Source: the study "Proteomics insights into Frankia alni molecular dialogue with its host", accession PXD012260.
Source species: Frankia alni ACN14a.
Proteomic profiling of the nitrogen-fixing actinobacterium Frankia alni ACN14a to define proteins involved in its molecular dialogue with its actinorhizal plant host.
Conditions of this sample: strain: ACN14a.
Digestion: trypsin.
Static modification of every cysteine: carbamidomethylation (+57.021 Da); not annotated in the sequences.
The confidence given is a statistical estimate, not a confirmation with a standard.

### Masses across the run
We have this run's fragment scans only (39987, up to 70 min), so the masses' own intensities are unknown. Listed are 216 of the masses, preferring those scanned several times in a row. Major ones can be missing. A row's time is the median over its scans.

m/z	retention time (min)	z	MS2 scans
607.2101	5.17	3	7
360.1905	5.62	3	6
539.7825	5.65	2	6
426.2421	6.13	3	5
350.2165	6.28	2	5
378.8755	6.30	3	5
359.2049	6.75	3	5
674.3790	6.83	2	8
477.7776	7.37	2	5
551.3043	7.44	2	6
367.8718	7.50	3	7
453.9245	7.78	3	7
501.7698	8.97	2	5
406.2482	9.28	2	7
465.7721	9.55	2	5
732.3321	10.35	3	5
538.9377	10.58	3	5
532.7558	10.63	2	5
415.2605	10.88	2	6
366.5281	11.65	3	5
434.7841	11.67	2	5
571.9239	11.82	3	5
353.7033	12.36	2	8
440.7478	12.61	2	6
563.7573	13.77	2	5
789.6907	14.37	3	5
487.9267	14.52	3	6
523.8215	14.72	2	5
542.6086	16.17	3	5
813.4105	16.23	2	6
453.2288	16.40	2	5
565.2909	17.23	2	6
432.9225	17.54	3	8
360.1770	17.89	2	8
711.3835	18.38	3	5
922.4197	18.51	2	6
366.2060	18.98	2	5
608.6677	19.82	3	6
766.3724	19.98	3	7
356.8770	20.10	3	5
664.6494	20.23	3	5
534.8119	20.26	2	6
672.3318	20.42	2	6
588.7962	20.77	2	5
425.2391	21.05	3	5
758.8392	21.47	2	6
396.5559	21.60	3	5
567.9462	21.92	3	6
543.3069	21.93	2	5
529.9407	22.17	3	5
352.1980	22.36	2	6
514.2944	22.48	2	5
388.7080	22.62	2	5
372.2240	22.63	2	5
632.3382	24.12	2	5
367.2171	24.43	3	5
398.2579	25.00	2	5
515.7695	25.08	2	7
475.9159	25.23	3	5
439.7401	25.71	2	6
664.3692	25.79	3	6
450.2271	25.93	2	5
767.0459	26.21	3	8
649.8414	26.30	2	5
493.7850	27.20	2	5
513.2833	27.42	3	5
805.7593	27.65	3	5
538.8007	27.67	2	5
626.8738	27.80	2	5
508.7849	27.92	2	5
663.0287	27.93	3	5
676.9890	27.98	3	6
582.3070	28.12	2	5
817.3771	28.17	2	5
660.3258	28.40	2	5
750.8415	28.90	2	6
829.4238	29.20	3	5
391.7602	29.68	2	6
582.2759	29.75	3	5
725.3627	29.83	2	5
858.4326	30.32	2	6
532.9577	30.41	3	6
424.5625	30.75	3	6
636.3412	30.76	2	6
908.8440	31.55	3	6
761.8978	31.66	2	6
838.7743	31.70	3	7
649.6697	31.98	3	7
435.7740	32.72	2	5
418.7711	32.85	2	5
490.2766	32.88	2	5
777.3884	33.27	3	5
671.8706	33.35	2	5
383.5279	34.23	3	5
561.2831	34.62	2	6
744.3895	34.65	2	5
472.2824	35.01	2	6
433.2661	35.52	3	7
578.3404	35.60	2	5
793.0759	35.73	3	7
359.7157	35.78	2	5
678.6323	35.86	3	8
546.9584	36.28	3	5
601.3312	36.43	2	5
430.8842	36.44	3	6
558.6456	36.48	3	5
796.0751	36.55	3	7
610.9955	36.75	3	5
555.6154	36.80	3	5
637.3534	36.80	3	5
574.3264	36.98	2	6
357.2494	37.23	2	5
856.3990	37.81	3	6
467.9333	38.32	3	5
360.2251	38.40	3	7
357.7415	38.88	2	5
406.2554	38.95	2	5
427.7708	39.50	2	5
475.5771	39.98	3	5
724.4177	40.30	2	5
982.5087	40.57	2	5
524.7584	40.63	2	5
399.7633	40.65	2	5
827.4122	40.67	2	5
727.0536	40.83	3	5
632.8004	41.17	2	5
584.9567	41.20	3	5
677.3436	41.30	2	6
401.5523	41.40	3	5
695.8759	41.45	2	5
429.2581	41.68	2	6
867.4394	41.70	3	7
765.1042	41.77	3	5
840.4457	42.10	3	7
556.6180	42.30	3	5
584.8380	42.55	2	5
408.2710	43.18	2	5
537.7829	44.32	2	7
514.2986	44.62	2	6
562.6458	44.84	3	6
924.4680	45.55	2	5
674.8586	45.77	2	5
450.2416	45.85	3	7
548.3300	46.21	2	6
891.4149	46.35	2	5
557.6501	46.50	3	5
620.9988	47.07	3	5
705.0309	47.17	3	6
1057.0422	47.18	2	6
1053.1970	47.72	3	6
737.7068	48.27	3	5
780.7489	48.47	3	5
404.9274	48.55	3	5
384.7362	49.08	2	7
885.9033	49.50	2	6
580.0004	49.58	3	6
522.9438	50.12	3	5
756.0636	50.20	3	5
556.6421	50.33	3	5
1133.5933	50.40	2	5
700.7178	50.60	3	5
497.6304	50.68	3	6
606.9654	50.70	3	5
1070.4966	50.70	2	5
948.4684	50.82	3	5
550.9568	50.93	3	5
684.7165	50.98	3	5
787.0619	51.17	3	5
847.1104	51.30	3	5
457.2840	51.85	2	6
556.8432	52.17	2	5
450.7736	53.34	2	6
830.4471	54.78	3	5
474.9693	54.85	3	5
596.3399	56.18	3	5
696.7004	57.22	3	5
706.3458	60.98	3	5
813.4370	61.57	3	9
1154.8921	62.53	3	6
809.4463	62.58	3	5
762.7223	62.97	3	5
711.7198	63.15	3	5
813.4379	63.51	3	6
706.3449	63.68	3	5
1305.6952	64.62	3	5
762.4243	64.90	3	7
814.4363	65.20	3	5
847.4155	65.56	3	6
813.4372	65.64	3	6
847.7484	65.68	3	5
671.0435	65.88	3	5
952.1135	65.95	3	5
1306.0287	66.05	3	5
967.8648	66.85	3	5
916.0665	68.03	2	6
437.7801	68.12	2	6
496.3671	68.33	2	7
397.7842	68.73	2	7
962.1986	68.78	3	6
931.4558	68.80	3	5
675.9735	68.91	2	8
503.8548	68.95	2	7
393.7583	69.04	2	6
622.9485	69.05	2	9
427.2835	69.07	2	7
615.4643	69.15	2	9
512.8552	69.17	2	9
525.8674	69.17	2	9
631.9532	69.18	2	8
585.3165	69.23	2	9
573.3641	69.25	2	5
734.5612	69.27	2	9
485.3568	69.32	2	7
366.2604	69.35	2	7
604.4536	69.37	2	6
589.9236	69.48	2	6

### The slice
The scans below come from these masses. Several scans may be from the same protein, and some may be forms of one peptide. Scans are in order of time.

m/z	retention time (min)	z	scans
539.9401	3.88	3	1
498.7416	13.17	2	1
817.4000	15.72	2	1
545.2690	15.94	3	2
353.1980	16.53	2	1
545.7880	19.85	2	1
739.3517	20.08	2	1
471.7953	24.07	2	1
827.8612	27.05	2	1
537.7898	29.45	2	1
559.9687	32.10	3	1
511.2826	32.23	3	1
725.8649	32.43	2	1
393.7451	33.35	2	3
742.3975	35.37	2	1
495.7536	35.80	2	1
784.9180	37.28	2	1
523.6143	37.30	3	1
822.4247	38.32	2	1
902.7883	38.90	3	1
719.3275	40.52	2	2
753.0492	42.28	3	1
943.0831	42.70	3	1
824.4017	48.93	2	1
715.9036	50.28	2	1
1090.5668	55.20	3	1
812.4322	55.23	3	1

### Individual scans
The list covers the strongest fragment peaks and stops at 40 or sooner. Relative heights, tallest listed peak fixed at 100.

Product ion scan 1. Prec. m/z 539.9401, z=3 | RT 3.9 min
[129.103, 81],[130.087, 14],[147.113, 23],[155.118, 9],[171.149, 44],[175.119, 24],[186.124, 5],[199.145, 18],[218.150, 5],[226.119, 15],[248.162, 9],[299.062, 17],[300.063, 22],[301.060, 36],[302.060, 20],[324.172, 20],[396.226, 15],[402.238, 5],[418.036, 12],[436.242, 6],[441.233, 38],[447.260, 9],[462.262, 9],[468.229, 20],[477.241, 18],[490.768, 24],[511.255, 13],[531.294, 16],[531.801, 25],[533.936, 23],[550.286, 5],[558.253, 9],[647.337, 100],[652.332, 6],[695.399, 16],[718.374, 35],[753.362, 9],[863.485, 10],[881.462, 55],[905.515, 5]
Match: EGKVDENKAPNSTTK
Reliability: firm, 99%
Other possibilities: none
Protein: Lipoprotein (FRAAL6195, Q0RCK6)
Peak annotations: 647.337 [y6], 129.103 [y1-H2O], 718.374 [y7], 147.113 [y1], 533.936 [parent-H2O+++], 324.172 [y6++], 477.241 [b9-H2O++], 396.226 [b4-H2O], 130.087 [y1-NH3], 511.255 [b5-H2O], 248.162 [y2], 436.242 [y4], 652.332 [y12++], 550.286 [y5]

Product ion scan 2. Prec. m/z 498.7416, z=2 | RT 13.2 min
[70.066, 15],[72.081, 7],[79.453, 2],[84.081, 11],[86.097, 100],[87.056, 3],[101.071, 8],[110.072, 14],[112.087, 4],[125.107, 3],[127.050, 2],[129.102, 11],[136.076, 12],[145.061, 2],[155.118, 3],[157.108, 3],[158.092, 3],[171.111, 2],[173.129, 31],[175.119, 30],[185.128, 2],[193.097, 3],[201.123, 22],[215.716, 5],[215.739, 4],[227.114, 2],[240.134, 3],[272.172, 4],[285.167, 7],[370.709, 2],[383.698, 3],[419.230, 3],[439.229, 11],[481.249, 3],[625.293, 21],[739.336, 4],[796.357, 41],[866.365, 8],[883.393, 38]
Match: LSGNGETYR
Reliability: firm, 99%
Other possibilities: none
Protein: Lipoprotein (FRAAL6195, Q0RCK6)
Peak annotations: 86.097 [imm. L/I], 796.357 [y7], 883.393 [y8], 173.129 [a2], 175.119 [y1], 201.123 [b2], 625.293 [y5], 136.076 [imm. Y], 439.229 [y3], 866.365 [y8-NH3], 739.336 [y6], 112.087 [imm. R-NH3], 87.056 [imm. N], 158.092 [y1-NH3], 157.108 [y1-H2O], 240.134 [b3-H2O], 145.061 [SG internal], 127.050 [SG-H2O internal]

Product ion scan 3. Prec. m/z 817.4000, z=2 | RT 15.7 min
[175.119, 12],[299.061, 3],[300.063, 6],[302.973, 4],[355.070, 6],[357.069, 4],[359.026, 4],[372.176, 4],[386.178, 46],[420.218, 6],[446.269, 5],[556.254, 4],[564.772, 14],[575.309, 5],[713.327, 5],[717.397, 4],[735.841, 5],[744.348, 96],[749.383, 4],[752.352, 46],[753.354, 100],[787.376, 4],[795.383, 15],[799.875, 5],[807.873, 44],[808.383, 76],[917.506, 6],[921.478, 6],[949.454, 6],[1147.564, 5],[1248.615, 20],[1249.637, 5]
Match: RNDTPETASRPFDK
Reliability: good, 90%
Other possibilities: none
Protein: Beta-ketoacyl-ACP synthase II (fab, Q0RE11)
Peak annotations: 744.348 [b13++], 808.383 [parent-H2O++], 386.178 [b3], 1248.615 [y11], 564.772 [b10++], 921.478 [y8], 1147.564 [y10], 735.841 [b13-NH3++], 713.327 [b6], 749.383 [y6], 556.254 [b10-NH3++]

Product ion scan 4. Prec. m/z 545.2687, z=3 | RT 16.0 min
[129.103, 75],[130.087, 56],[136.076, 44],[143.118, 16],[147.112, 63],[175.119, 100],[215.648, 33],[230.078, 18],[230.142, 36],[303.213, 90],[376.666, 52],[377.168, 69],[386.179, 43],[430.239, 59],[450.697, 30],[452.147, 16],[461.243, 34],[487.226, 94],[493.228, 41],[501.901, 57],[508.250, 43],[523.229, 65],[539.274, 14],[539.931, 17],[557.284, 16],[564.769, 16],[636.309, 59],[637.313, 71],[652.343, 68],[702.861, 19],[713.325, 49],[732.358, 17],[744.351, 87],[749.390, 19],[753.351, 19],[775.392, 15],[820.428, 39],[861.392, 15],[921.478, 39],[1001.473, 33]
Same neutral mass as scan 3, in a different charge state and at about the same time. Recurring here: scan 3's b3, b6, b10++, b13++, y6 and y8.
Match: RNDTPETASRPFDK
Reliability: firm, 99%
Other possibilities: none
Protein: Beta-ketoacyl-ACP synthase II (fab, Q0RE11)
Peak annotations: 487.226 [b4], 744.351 [b13++], 129.103 [y1-H2O], 147.112 [y1], 130.087 [y1-NH3], 713.325 [b6], 386.179 [b3], 820.428 [y7], 921.478 [y8], 461.243 [y8++], 749.390 [y6], 732.358 [y6-NH3], 564.769 [b10++], 539.274 [parent-H2O+++]

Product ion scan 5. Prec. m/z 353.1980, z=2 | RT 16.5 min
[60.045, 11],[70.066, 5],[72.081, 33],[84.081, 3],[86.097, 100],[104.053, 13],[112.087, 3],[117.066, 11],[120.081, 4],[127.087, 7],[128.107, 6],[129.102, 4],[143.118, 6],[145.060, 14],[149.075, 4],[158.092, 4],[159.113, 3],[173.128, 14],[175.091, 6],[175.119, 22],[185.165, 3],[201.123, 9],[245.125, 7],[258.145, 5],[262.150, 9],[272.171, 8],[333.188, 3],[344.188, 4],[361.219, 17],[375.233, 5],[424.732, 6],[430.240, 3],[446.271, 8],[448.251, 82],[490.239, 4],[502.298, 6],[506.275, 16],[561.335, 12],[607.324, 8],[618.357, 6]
Match: SGLSVSR
Reliability: firm, 99%
Other possibilities: none
Protein: Sugar-phosphate dehydrogenase (FRAAL4438, Q0RHE9)
Peak annotations: 86.097 [imm. L/I], 448.251 [y4], 72.081 [imm. V], 175.119 [y1], 361.219 [y3], 145.060 [b2], 173.128 [LS-CO internal], 561.335 [y5], 60.045 [a1], 117.066 [a2], 201.123 [LS internal], 262.150 [y2], 245.125 [y2-NH3], 618.357 [y6], 258.145 [b3], 158.092 [y1-NH3], 112.087 [imm. R-NH3], 430.240 [y4-H2O]

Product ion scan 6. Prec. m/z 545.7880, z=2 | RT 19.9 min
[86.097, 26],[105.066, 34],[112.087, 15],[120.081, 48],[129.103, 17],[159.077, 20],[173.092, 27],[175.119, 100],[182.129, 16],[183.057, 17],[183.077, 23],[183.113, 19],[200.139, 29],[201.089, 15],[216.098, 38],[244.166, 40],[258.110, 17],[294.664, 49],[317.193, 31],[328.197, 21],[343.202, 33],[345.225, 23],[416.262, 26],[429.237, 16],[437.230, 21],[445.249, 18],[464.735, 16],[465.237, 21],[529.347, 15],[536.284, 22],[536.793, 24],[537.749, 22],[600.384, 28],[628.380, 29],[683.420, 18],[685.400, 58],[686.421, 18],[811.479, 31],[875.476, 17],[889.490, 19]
Match: SQQM(+15.99)ALVAAR
Reliability: firm, 99%
Other possibilities: none
Protein: Beta-ketoacyl-ACP synthase II (fab, Q0RE11)
Peak annotations: 175.119 [y1], 216.098 [b2], 317.193 [y3], 811.479 [y8-CH4SO], 600.384 [y6], 416.262 [y4], 86.097 [imm. L/I], 683.420 [y7-CH4SO], 875.476 [y8], 529.347 [y5], 112.087 [imm. R-NH3]

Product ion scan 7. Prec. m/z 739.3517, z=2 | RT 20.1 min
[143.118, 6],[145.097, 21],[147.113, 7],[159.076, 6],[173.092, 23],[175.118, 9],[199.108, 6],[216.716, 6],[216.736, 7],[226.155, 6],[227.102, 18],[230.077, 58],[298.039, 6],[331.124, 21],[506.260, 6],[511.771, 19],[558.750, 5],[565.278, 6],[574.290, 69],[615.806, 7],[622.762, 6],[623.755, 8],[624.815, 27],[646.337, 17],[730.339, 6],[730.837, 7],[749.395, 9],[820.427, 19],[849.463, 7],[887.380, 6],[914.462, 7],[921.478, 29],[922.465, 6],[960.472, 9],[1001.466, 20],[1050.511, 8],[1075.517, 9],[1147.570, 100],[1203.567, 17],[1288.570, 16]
Relative to scan 4, the neutral mass is about 156.10 Da lighter. Recurring here: scan 4's y1, y6, y7 and y8. Moved by the same mass: scan 4's b3 to 230.077 (b2 here), b4 to 331.124 (b3 here).
Match: NDTPETASRPFDK
Reliability: firm, 99%
Other possibilities: none
Protein: Beta-ketoacyl-ACP synthase II (fab, Q0RE11)
Peak annotations: 1147.570 [y10], 574.290 [y10++], 230.077 [b2], 921.478 [y8], 624.815 [y11++], 173.092 [TA internal], 331.124 [b3], 145.097 [TA-CO internal], 820.427 [y7], 227.102 [PE internal], 749.395 [y6], 1050.511 [y9], 730.837 [parent-NH3++], 147.113 [y1], 615.806 [y11-H2O++], 199.108 [TP internal], 506.260 [y4], 159.076 [AS internal], 730.339 [parent-H2O++], 565.278 [y10-H2O++]

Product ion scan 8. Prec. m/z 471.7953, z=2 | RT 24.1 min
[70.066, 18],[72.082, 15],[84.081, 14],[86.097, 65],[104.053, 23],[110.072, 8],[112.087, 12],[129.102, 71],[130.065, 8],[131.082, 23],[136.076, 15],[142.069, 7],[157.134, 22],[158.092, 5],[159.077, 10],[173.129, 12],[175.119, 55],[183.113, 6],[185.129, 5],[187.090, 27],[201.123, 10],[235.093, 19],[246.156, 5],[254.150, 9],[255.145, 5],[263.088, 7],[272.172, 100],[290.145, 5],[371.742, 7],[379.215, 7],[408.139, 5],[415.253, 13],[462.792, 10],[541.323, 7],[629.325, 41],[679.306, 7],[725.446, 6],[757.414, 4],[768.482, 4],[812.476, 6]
Match: LSALNIRR
Reliability: good, 90%
Other possibilities: none
Protein: Sugar-phosphate dehydrogenase (FRAAL4438, Q0RHE9)
Peak annotations: 86.097 [imm. L/I], 175.119 [y1], 415.253 [y7++], 173.129 [a2], 112.087 [imm. R-NH3], 201.123 [b2], 462.792 [parent-H2O++], 254.150 [b3-H2O], 541.323 [y4-NH3], 371.742 [y6++], 183.113 [b2-H2O], 812.476 [y7-NH3], 725.446 [y6-NH3], 158.092 [y1-NH3], 768.482 [b7]

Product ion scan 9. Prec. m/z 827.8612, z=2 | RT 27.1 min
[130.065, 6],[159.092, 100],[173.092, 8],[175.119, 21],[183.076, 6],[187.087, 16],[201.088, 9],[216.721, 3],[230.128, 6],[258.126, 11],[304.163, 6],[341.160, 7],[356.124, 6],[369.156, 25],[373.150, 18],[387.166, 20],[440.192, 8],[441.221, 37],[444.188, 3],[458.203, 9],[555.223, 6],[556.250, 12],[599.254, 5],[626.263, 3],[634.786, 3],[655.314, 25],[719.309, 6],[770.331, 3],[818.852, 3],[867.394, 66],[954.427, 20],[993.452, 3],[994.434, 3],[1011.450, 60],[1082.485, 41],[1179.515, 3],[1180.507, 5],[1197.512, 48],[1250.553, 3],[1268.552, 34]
Match: EAWADAGSPDVDHER
Reliability: firm, 99%
Other possibilities: none
Protein: Beta-ketoacyl-ACP synthase II (fab, Q0RE11)
Peak annotations: 159.092 [imm. W], 867.394 [y7], 1011.450 [y9], 1197.512 [y11], 1082.485 [y10], 441.221 [y3], 1268.552 [y12], 655.314 [y5], 369.156 [b3-H2O], 175.119 [y1], 954.427 [y8], 387.166 [b3], 373.150 [WAD internal], 556.250 [y4], 258.126 [AW internal], 458.203 [b4], 201.088 [b2], 440.192 [b4-H2O], 173.092 [a2], 304.163 [y2], 555.223 [b5-H2O], 719.309 [y13-NH3++], 230.128 [AW-CO internal], 183.076 [b2-H2O], 599.254 [y11++], 444.188 [AWAD internal], 818.852 [parent-H2O++], 634.786 [y12++], 994.434 [y9-NH3], 1250.553 [y12-H2O], 1179.515 [y11-H2O], 626.263 [b6-H2O]

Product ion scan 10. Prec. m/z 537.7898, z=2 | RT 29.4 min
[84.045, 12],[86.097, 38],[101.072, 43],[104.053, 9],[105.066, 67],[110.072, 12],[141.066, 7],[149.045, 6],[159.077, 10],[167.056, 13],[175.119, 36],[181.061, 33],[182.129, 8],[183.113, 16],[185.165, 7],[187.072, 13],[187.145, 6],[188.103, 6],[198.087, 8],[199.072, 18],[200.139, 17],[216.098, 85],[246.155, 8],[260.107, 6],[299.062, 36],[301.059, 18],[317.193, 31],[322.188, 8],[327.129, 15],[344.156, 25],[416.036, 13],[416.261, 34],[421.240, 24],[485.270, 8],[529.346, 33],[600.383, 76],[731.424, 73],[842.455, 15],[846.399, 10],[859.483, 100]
Compared with scan 6, the neutral mass is about 16.00 Da lighter. The peaks in common include scan 6's b2, y1, y3, y4, y5 and y6. Shifted by that mass: scan 6's y8 to 859.483.
Match: SQQMALVAAR
Reliability: firm, 99%
Other possibilities: none
Protein: Beta-ketoacyl-ACP synthase II (fab, Q0RE11)
Peak annotations: 859.483 [y8], 216.098 [b2], 600.383 [y6], 731.424 [y7], 101.072 [imm. Q], 86.097 [imm. L/I], 175.119 [y1], 416.261 [y4], 529.346 [y5], 317.193 [y3], 344.156 [b3], 199.072 [b2-NH3], 842.455 [y8-NH3], 327.129 [b3-NH3], 84.045 [imm. Q-NH3], 104.053 [imm. M], 198.087 [b2-H2O], 246.155 [y2], 188.103 [a2], 260.107 [QM internal]

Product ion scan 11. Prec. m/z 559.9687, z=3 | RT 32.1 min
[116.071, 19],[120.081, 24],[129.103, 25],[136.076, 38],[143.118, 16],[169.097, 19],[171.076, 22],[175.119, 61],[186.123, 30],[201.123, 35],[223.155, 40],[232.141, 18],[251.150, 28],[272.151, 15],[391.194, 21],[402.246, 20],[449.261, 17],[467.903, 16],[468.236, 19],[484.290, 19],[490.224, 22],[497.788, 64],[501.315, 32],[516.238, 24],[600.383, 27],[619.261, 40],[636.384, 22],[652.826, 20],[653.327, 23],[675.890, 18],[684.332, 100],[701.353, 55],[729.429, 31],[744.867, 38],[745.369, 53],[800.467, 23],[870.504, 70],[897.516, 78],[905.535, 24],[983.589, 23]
Match: GSGDKAPAPPAEVVLNR
Reliability: firm, 99%
Other possibilities: none
Protein: Lipoprotein (FRAAL6195, Q0RCK6)
Peak annotations: 684.332 [b8], 897.516 [y8], 497.788 [y9++], 175.119 [y1], 501.315 [y4], 729.429 [y6], 600.383 [y5], 516.238 [b6], 800.467 [y7], 391.194 [b9++], 402.246 [y3], 169.097 [AP internal], 484.290 [y4-NH3], 449.261 [y8++]

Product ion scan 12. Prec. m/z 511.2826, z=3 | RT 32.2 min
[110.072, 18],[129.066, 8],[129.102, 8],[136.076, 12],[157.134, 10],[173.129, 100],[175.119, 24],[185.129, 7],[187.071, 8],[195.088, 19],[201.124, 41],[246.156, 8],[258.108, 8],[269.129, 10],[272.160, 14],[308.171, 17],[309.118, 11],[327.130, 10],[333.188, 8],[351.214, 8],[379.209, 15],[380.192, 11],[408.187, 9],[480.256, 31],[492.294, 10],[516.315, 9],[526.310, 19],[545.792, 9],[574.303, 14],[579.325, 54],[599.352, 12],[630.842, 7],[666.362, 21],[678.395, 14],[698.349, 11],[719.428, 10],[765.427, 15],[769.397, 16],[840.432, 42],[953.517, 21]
Match: SLALGHLAAGDHTLR
Reliability: firm, 99%
Other possibilities: none
Protein: Lipoprotein (FRAAL6195, Q0RCK6)
Peak annotations: 173.129 [a2], 579.325 [b6], 840.432 [y8], 201.124 [b2], 175.119 [y1], 953.517 [y9], 666.362 [y13++], 526.310 [y4], 195.088 [GH internal], 110.072 [imm. H], 308.171 [LGH internal], 769.397 [y7], 379.209 [ALGH internal], 574.303 [y11++], 272.160 [b3], 157.134 [LA-CO internal], 545.792 [y10++], 129.066 [AG internal], 630.842 [y12++], 185.129 [LA internal]
Another precursor seems to contribute: EGASVVFTGR (2+), giving 187.071 [b2], 258.108 [b3], 333.188 [y3], 480.256 [y4], 678.395 [y6], 765.427 [y7]

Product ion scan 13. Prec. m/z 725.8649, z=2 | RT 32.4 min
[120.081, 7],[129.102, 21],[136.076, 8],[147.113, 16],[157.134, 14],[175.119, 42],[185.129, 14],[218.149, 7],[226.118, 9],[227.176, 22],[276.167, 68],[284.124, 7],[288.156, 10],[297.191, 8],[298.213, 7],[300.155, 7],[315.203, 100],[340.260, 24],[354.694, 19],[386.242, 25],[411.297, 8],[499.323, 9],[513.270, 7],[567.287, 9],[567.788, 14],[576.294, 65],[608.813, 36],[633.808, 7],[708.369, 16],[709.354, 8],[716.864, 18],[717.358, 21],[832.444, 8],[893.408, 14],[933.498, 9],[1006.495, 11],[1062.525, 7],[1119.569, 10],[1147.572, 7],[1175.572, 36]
Match: LADQLSDRFETR
Reliability: good, 90%
Other possibilities: none
Protein: Chromosome partitioning protein parB (parB, Q0RAP2)
Peak annotations: 276.167 [y2], 576.294 [y9++], 175.119 [y1], 1175.572 [b10], 717.358 [parent-NH3++], 716.864 [parent-H2O++], 185.129 [b2], 157.134 [a2], 567.788 [y9-NH3++], 893.408 [y7-NH3], 1006.495 [y8-NH3], 567.287 [y9-H2O++], 300.155 [b3], 1147.572 [a10], 633.808 [y10++], 120.081 [imm. F]

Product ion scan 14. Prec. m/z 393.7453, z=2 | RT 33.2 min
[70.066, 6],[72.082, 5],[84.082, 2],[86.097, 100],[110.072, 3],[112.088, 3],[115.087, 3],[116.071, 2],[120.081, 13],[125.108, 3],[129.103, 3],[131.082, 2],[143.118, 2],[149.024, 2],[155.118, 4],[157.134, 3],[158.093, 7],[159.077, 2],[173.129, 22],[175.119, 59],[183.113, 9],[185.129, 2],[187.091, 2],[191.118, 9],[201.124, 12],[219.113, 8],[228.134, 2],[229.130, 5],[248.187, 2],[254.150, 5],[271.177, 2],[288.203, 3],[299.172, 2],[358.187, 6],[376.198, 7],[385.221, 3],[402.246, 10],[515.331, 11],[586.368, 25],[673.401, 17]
Match: LSALNIR
Reliability: firm, 99%
Other possibilities: none
Protein: Sugar-phosphate dehydrogenase (FRAAL4438, Q0RHE9)
Peak annotations: 86.097 [imm. L/I], 175.119 [y1], 586.368 [y5], 173.129 [a2], 673.401 [y6], 201.124 [b2], 515.331 [y4], 402.246 [y3], 183.113 [b2-H2O], 158.093 [y1-NH3], 254.150 [b3-H2O], 157.134 [AL-CO internal], 385.221 [y3-NH3], 288.203 [y2], 112.088 [imm. R-NH3], 228.134 [LN internal], 131.082 [SA-CO internal], 159.077 [SA internal], 271.177 [y2-NH3], 185.129 [AL internal], 299.172 [ALN internal]

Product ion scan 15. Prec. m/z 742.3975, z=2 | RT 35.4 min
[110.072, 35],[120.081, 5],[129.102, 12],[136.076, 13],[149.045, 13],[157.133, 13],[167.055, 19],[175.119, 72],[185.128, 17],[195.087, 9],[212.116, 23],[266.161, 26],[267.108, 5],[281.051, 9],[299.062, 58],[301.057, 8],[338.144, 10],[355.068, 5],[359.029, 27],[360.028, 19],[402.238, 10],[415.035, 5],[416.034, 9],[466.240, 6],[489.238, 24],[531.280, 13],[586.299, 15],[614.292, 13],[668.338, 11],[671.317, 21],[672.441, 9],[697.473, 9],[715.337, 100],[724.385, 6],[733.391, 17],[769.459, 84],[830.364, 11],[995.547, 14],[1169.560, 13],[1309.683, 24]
Match: ALLSLRDPEAQDR
Reliability: good, 90%
Other possibilities: none
Protein: Chromosome partitioning protein parB (parB, Q0RAP2)
Peak annotations: 715.337 [y6], 769.459 [b7], 175.119 [y1], 489.238 [y4], 1309.683 [b12], 185.128 [b2], 733.391 [parent-H2O++], 995.547 [b9], 1169.560 [y10-NH3], 157.133 [a2], 830.364 [y7]

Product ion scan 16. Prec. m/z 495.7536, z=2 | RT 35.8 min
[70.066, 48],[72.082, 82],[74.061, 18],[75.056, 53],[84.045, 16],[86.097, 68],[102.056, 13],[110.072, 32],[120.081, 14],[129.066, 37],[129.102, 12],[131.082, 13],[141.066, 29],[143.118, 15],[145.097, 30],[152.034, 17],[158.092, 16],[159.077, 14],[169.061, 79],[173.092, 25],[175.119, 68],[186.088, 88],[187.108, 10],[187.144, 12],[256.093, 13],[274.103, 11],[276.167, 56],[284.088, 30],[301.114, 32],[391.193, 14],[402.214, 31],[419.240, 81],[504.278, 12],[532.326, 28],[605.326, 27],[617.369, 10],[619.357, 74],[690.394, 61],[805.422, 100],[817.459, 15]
Match: GQDASLPFR
Reliability: firm, 99%
Other possibilities: none
Protein: Lipoprotein (FRAAL6195, Q0RCK6)
Peak annotations: 805.422 [y7], 186.088 [b2], 419.240 [y3], 169.061 [b2-NH3], 619.357 [y5], 175.119 [y1], 86.097 [imm. L/I], 690.394 [y6], 70.066 [imm. P], 301.114 [b3], 402.214 [y3-NH3], 284.088 [b3-NH3], 141.066 [AS-H2O internal], 532.326 [y4], 84.045 [imm. Q-NH3], 158.092 [a2], 159.077 [AS internal], 120.081 [imm. F], 256.093 [DAS-H2O internal], 131.082 [AS-CO internal], 274.103 [DAS internal]

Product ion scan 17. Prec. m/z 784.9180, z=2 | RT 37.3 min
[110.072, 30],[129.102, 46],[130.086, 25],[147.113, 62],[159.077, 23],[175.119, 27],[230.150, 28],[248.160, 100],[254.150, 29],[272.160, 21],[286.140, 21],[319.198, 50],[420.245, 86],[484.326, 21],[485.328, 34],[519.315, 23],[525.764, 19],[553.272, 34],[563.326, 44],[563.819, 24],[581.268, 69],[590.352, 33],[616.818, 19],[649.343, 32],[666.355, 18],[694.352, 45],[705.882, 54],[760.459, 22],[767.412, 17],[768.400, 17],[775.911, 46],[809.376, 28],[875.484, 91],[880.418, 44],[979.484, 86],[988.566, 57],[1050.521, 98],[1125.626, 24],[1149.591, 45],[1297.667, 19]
Match: SALGDHIDAVAVTATK
Reliability: firm, 99%
Other possibilities: none
Protein: Beta-ketoacyl-ACP synthase II (fab, Q0RE11)
Peak annotations: 248.160 [y2], 1050.521 [b11], 875.484 [y9], 979.484 [b10], 420.245 [y4], 581.268 [b6], 147.113 [y1], 988.566 [y10], 705.882 [y14++], 319.198 [y3], 129.102 [y1-H2O], 775.911 [parent-H2O++], 1149.591 [b12], 694.352 [b7], 880.418 [b9], 553.272 [a6], 590.352 [y6], 649.343 [y13++], 110.072 [imm. H], 254.150 [b3-H2O], 809.376 [b8], 230.150 [y2-H2O], 130.086 [y1-NH3], 1125.626 [y11], 519.315 [y5], 159.077 [b2], 760.459 [y8], 272.160 [b3], 286.140 [LGD internal], 1297.667 [y13], 525.764 [b11++], 616.818 [b13-H2O++], 666.355 [a7]

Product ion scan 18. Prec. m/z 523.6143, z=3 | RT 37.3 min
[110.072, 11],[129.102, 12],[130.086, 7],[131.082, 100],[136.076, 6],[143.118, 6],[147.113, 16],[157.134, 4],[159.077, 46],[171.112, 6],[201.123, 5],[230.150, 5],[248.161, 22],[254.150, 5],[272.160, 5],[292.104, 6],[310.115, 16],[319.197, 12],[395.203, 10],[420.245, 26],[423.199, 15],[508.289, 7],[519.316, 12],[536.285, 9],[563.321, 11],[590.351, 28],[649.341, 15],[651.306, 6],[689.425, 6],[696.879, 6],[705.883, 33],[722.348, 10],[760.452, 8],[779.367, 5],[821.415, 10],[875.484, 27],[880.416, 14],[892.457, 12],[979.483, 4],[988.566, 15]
The same neutral mass as scan 17, at another charge and at about the same time. Shared peaks include scan 17's y4, y5, y6, y8, y9, y10, y13++ and y14++.
Match: SALGDHIDAVAVTATK
Reliability: firm, 99%
Other possibilities: none
Protein: Beta-ketoacyl-ACP synthase II (fab, Q0RE11)
Peak annotations: 131.082 [a2], 159.077 [b2], 705.883 [y14++], 590.351 [y6], 875.484 [y9], 420.245 [y4], 248.161 [y2], 147.113 [y1], 310.115 [GDH internal], 423.199 [LGDH internal], 649.341 [y13++], 988.566 [y10], 880.416 [b9], 519.316 [y5], 319.197 [y3], 129.102 [y1-H2O], 110.072 [imm. H], 563.321 [y11++], 760.452 [y8], 130.086 [y1-NH3], 696.879 [y14-H2O++], 171.112 [LG internal], 143.118 [LG-CO internal], 689.425 [y7], 272.160 [b3], 254.150 [b3-H2O], 230.150 [y2-H2O], 201.123 [VT internal], 979.483 [b10]

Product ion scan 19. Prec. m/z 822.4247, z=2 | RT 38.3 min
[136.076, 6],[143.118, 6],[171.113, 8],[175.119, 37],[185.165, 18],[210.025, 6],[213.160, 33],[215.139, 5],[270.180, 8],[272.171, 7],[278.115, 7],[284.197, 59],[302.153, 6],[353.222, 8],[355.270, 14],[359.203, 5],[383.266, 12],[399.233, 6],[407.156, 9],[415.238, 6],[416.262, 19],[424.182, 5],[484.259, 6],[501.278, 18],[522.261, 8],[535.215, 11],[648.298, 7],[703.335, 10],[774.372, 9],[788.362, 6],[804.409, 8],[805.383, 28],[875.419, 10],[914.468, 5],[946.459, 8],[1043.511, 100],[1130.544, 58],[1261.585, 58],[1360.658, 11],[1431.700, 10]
Match: IVAVMSPATASDAASPR
Reliability: firm, 99%
Other possibilities: none
Protein: Chromosome partitioning protein parB (parB, Q0RAP2)
Peak annotations: 1043.511 [y11], 284.197 [b3], 1130.544 [y12], 1261.585 [y13], 175.119 [y1], 213.160 [b2], 185.165 [a2], 501.278 [y5], 355.270 [a4], 383.266 [b4], 1360.658 [y14], 703.335 [y7], 875.419 [y9], 1431.700 [y15], 774.372 [y8], 171.113 [VA internal], 522.261 [y11++], 270.180 [VAV internal], 946.459 [y10], 272.171 [y2], 143.118 [VA-CO internal], 302.153 [AVM internal], 359.203 [y3]

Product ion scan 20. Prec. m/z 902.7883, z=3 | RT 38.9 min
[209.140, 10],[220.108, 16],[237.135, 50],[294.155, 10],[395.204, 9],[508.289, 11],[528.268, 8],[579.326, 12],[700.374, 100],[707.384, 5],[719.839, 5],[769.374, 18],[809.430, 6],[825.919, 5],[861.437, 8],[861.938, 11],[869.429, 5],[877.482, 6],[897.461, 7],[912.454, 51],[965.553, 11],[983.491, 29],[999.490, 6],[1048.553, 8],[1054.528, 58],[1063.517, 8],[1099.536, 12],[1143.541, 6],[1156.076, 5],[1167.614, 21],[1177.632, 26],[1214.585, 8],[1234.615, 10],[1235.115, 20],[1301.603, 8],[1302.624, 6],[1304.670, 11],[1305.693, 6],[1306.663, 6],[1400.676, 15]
Match: VHGTLAGAGISSDAYHIAAPDPTGAGAAR isolated at M+2
Reliability: good, 90%
Other possibilities: none
Protein: Beta-ketoacyl-ACP synthase II (fab, Q0RE11)
Peak annotations: 700.374 [y8], 1054.528 [y12], 912.454 [y10], 237.135 [b2], 983.491 [y11], 1167.614 [y13], 1235.115 [y27++ isotope], 769.374 [b16++], 1400.676 [b15], 579.326 [b6], 1304.670 [y14], 861.938 [b18++ isotope], 508.289 [b5], 1234.615 [y27++], 209.140 [a2], 294.155 [b3], 395.204 [b4], 1063.517 [y23++], 861.437 [b18++], 999.490 [y21++], 877.482 [b10], 707.384 [b8], 825.919 [b17++]

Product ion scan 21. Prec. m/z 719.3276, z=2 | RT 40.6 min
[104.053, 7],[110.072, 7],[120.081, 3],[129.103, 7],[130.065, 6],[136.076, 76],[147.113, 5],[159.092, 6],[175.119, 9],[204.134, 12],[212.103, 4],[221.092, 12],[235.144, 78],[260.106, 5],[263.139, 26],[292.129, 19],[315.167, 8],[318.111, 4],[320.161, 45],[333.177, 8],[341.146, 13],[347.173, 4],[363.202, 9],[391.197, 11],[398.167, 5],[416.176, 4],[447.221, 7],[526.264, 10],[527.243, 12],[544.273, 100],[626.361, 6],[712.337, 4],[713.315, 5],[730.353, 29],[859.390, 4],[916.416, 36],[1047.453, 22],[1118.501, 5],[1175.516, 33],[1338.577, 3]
Match: VYGAMGEWPNEGK
Reliability: firm, 99%
Other possibilities: none
Protein: Sugar-phosphate dehydrogenase (FRAAL4438, Q0RHE9)
Peak annotations: 544.273 [y5], 235.144 [a2], 136.076 [imm. Y], 320.161 [b3], 916.416 [y8], 1175.516 [y11], 730.353 [y6], 263.139 [b2], 1047.453 [y9], 292.129 [YGA internal], 341.146 [PNE internal], 221.092 [YG internal], 204.134 [y2], 527.243 [y5-NH3], 391.197 [b4], 526.264 [y5-H2O], 363.202 [a4], 333.177 [y3], 315.167 [y3-H2O], 129.103 [y1-H2O], 104.053 [imm. M], 447.221 [y4], 159.092 [imm. W], 260.106 [GAM internal], 1118.501 [y10], 398.167 [PNEG internal], 147.113 [y1], 212.103 [PN internal], 859.390 [y7], 712.337 [y6-H2O], 318.111 [MGE internal], 1338.577 [y12]

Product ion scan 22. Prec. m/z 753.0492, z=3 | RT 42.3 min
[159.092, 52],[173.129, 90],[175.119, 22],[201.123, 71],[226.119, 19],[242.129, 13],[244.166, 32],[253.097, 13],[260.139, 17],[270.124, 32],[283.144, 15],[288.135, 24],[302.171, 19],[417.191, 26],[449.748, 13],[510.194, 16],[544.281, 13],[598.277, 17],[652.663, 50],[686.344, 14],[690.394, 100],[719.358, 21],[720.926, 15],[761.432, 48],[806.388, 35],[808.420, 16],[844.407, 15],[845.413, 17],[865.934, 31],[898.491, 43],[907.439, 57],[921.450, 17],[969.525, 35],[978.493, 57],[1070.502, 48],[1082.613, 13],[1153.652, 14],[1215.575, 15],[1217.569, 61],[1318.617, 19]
Match: TVTPQDNGYQALAHAPVVYGR
Reliability: firm, 99%
Other possibilities: none
Protein: Lipoprotein (FRAAL6195, Q0RCK6)
Peak annotations: 690.394 [y6], 173.129 [a2], 201.123 [b2], 978.493 [y18++], 652.663 [y18+++], 761.432 [y7], 898.491 [y8], 969.525 [y9], 865.934 [y16++], 175.119 [y1], 226.119 [PQ internal], 302.171 [b3], 921.450 [y17-NH3++], 808.420 [y15++], 1153.652 [y11], 686.344 [y19+++], 1082.613 [y10], 449.748 [y8++]

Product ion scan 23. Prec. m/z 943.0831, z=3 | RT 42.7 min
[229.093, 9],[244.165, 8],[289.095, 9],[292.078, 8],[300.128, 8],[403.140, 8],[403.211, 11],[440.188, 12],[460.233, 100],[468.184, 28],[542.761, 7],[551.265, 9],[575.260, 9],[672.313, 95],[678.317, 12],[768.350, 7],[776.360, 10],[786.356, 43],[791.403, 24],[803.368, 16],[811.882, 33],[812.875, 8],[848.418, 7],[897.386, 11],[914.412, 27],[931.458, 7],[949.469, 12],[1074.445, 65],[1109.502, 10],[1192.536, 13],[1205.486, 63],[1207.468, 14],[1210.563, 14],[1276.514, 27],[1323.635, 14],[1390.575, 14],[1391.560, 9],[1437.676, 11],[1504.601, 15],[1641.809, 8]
Match: SEGGHPLLGTCTLNNAMCQNPDGPMR
Reliability: firm, 99%
Other possibilities: none
Protein: Lipoprotein (FRAAL6195, Q0RCK6)
Peak annotations: 460.233 [y4], 672.313 [y6], 1074.445 [y9], 1205.486 [y10], 786.356 [y7], 811.882 [b16++], 468.184 [b5], 914.412 [y8], 1276.514 [y11], 791.403 [b8], 803.368 [b16-NH3++], 1504.601 [y13], 1390.575 [y12], 1323.635 [b13], 1192.536 [b12-H2O], 949.469 [b10], 440.188 [a5], 678.317 [b7], 897.386 [y8-NH3], 1437.676 [b14], 403.211 [y3], 776.360 [b15++], 1109.502 [b11], 575.260 [y5], 289.095 [CQ internal], 229.093 [NN internal], 403.140 [CQN internal], 300.128 [NNA internal], 292.078 [MC internal], 848.418 [b9], 931.458 [b10-H2O], 768.350 [y7-H2O]

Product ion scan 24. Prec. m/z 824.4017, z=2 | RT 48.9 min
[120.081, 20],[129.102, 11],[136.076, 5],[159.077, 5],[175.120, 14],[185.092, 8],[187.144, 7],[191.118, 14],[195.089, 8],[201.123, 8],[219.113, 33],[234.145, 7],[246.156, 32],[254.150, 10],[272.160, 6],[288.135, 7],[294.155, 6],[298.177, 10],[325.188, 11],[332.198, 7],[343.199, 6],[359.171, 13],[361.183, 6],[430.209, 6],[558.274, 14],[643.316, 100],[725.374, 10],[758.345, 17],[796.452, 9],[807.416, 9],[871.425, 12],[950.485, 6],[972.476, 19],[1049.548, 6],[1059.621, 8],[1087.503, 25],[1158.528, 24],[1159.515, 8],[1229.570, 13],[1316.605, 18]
Match: FALSAADTLDPNADAR
Reliability: firm, 99%
Other possibilities: none
Protein: Lipoprotein (FRAAL6195, Q0RCK6)
Peak annotations: 643.316 [y6], 219.113 [b2], 246.156 [y2], 1087.503 [y10], 1158.528 [y11], 120.081 [imm. F], 972.476 [y9], 1316.605 [y13], 758.345 [y7], 175.120 [y1], 191.118 [a2], 1229.570 [y12], 871.425 [y8], 254.150 [ALS-H2O internal], 201.123 [LS internal], 332.198 [b3], 343.199 [ALSA internal], 272.160 [ALS internal], 361.183 [y3], 159.077 [SA internal]

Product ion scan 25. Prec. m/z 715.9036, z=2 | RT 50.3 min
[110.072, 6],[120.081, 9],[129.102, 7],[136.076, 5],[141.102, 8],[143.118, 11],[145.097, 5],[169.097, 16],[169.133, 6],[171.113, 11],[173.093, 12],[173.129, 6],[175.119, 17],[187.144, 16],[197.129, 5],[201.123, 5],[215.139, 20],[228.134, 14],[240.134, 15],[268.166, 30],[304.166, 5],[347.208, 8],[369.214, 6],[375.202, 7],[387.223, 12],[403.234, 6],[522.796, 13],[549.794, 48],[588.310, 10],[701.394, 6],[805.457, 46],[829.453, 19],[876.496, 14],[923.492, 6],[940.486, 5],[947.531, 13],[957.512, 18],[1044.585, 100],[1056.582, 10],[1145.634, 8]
Match: ATLTPAAPTATLFR
Reliability: firm, 99%
Other possibilities: none
Protein: Lipoprotein (FRAAL6195, Q0RCK6)
Peak annotations: 1044.585 [y10], 805.457 [y7], 268.166 [b3-H2O], 215.139 [TL internal], 175.119 [y1], 169.097 [PA internal], 187.144 [TL-CO internal], 240.134 [PAA internal], 876.496 [y8], 947.531 [y9], 522.796 [y10++], 387.223 [b4], 173.093 [b2], 120.081 [imm. F], 1145.634 [y11], 141.102 [PA-CO internal], 369.214 [b4-H2O], 403.234 [y7++], 197.129 [TL-H2O internal], 145.097 [a2]
Another precursor seems to contribute: AVGFVQGAIGEAVGR (2+), giving 171.113 [b2], 228.134 [b3], 375.202 [b4], 588.310 [y6], 701.394 [y7], 829.453 [y9], 957.512 [y10], 1056.582 [y11]

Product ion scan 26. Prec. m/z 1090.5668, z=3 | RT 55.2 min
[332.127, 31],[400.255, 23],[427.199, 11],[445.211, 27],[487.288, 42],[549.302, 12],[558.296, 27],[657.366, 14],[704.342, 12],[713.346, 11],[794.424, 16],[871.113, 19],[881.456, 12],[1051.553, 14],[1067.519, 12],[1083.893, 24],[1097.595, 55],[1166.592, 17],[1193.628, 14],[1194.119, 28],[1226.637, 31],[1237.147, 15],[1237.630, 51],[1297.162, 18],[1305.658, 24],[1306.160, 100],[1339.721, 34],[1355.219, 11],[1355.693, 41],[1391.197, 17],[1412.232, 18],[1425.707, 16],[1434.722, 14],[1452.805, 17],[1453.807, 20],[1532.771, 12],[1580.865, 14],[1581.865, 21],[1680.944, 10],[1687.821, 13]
Match: no peptide assigned

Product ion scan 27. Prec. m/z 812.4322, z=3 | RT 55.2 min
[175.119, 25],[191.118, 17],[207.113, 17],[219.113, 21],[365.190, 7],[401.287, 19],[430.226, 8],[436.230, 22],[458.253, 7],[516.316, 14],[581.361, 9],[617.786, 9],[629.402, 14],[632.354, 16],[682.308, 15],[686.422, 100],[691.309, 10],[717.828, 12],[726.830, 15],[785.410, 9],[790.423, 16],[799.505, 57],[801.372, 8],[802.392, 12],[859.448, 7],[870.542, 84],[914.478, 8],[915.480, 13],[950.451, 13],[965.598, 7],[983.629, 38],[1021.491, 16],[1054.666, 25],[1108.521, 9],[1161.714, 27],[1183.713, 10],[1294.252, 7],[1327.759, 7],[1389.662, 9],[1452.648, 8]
Match: AGVHAPVSACASGSEAIALGLDIIR
Reliability: firm, 99%
Other possibilities: none
Protein: Beta-ketoacyl-ACP synthase II (fab, Q0RE11)
Peak annotations: 686.422 [y6], 870.542 [y8], 799.505 [y7], 983.629 [y9], 175.119 [y1], 1054.666 [y10], 436.230 [b5], 401.287 [y3], 1021.491 [b11], 790.423 [b9], 632.354 [b7], 682.308 [b15-H2O++], 726.830 [b16++], 629.402 [y5], 516.316 [y4], 950.451 [b10], 717.828 [b16-H2O++], 1183.713 [y11], 691.309 [b15++], 617.786 [b14-H2O++], 1108.521 [b12], 1452.648 [b16], 1327.759 [y13], 365.190 [b4]

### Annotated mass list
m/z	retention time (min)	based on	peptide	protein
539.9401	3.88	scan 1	EGKVDENKAPNSTTK	Lipoprotein (Q0RCK6)
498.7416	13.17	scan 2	LSGNGETYR	Lipoprotein (Q0RCK6)
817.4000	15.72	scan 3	RNDTPETASRPFDK	fab
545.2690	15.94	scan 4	RNDTPETASRPFDK	fab
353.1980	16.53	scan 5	SGLSVSR	Sugar-phosphate dehydrogenase (Q0RHE9)
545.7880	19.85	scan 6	SQQM(+15.99)ALVAAR	fab
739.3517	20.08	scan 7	NDTPETASRPFDK	fab
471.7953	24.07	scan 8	LSALNIRR	Sugar-phosphate dehydrogenase (Q0RHE9)
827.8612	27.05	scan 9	EAWADAGSPDVDHER	fab
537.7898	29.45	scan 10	SQQMALVAAR	fab
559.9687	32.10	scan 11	GSGDKAPAPPAEVVLNR	Lipoprotein (Q0RCK6)
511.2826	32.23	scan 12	SLALGHLAAGDHTLR	Lipoprotein (Q0RCK6)
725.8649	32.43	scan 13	LADQLSDRFETR	parB
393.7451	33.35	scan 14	LSALNIR	Sugar-phosphate dehydrogenase (Q0RHE9)
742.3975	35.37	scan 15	ALLSLRDPEAQDR	parB
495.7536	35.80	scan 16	GQDASLPFR	Lipoprotein (Q0RCK6)
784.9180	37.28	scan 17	SALGDHIDAVAVTATK	fab
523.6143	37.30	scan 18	SALGDHIDAVAVTATK	fab
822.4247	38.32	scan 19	IVAVMSPATASDAASPR	parB
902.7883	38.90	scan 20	VHGTLAGAGISSDAYHIAAPDPTGAGAAR isolated at M+2	fab
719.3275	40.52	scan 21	VYGAMGEWPNEGK	Sugar-phosphate dehydrogenase (Q0RHE9)
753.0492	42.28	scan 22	TVTPQDNGYQALAHAPVVYGR	Lipoprotein (Q0RCK6)
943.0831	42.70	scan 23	SEGGHPLLGTCTLNNAMCQNPDGPMR	Lipoprotein (Q0RCK6)
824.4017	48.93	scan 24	FALSAADTLDPNADAR	Lipoprotein (Q0RCK6)
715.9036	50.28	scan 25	ATLTPAAPTATLFR	Lipoprotein (Q0RCK6)
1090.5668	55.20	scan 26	unknown	-
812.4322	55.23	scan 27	AGVHAPVSACASGSEAIALGLDIIR	fab

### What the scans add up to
- Scans 1, 2, 11, 12, 16, 22, 23, 24 and 25: 9 peptides of Lipoprotein (FRAAL6195, Q0RCK6). These scans cover residues 26-51, 104-118, 142-162, 280-321, 342-356, 391-399 and 477-490 of its 496 residues.
- Scans 3, 4, 6, 7, 9, 10, 17, 18, 20 and 27: 7 peptides of Beta-ketoacyl-ACP synthase II (fab, Q0RE11). These scans cover residues 73-97, 152-176, 209-222, 251-279 and 318-333 of its 408 residues.
- Scans 5, 8, 14 and 21: 4 peptides of Sugar-phosphate dehydrogenase (FRAAL4438, Q0RHE9). These scans cover residues 9-15 and 94-114 of its 331 residues.
- Scans 13, 15 and 19: 3 peptides of Chromosome partitioning protein parB (parB, Q0RAP2). These scans cover residues 225-237, 281-292 and 317-333 of its 333 residues.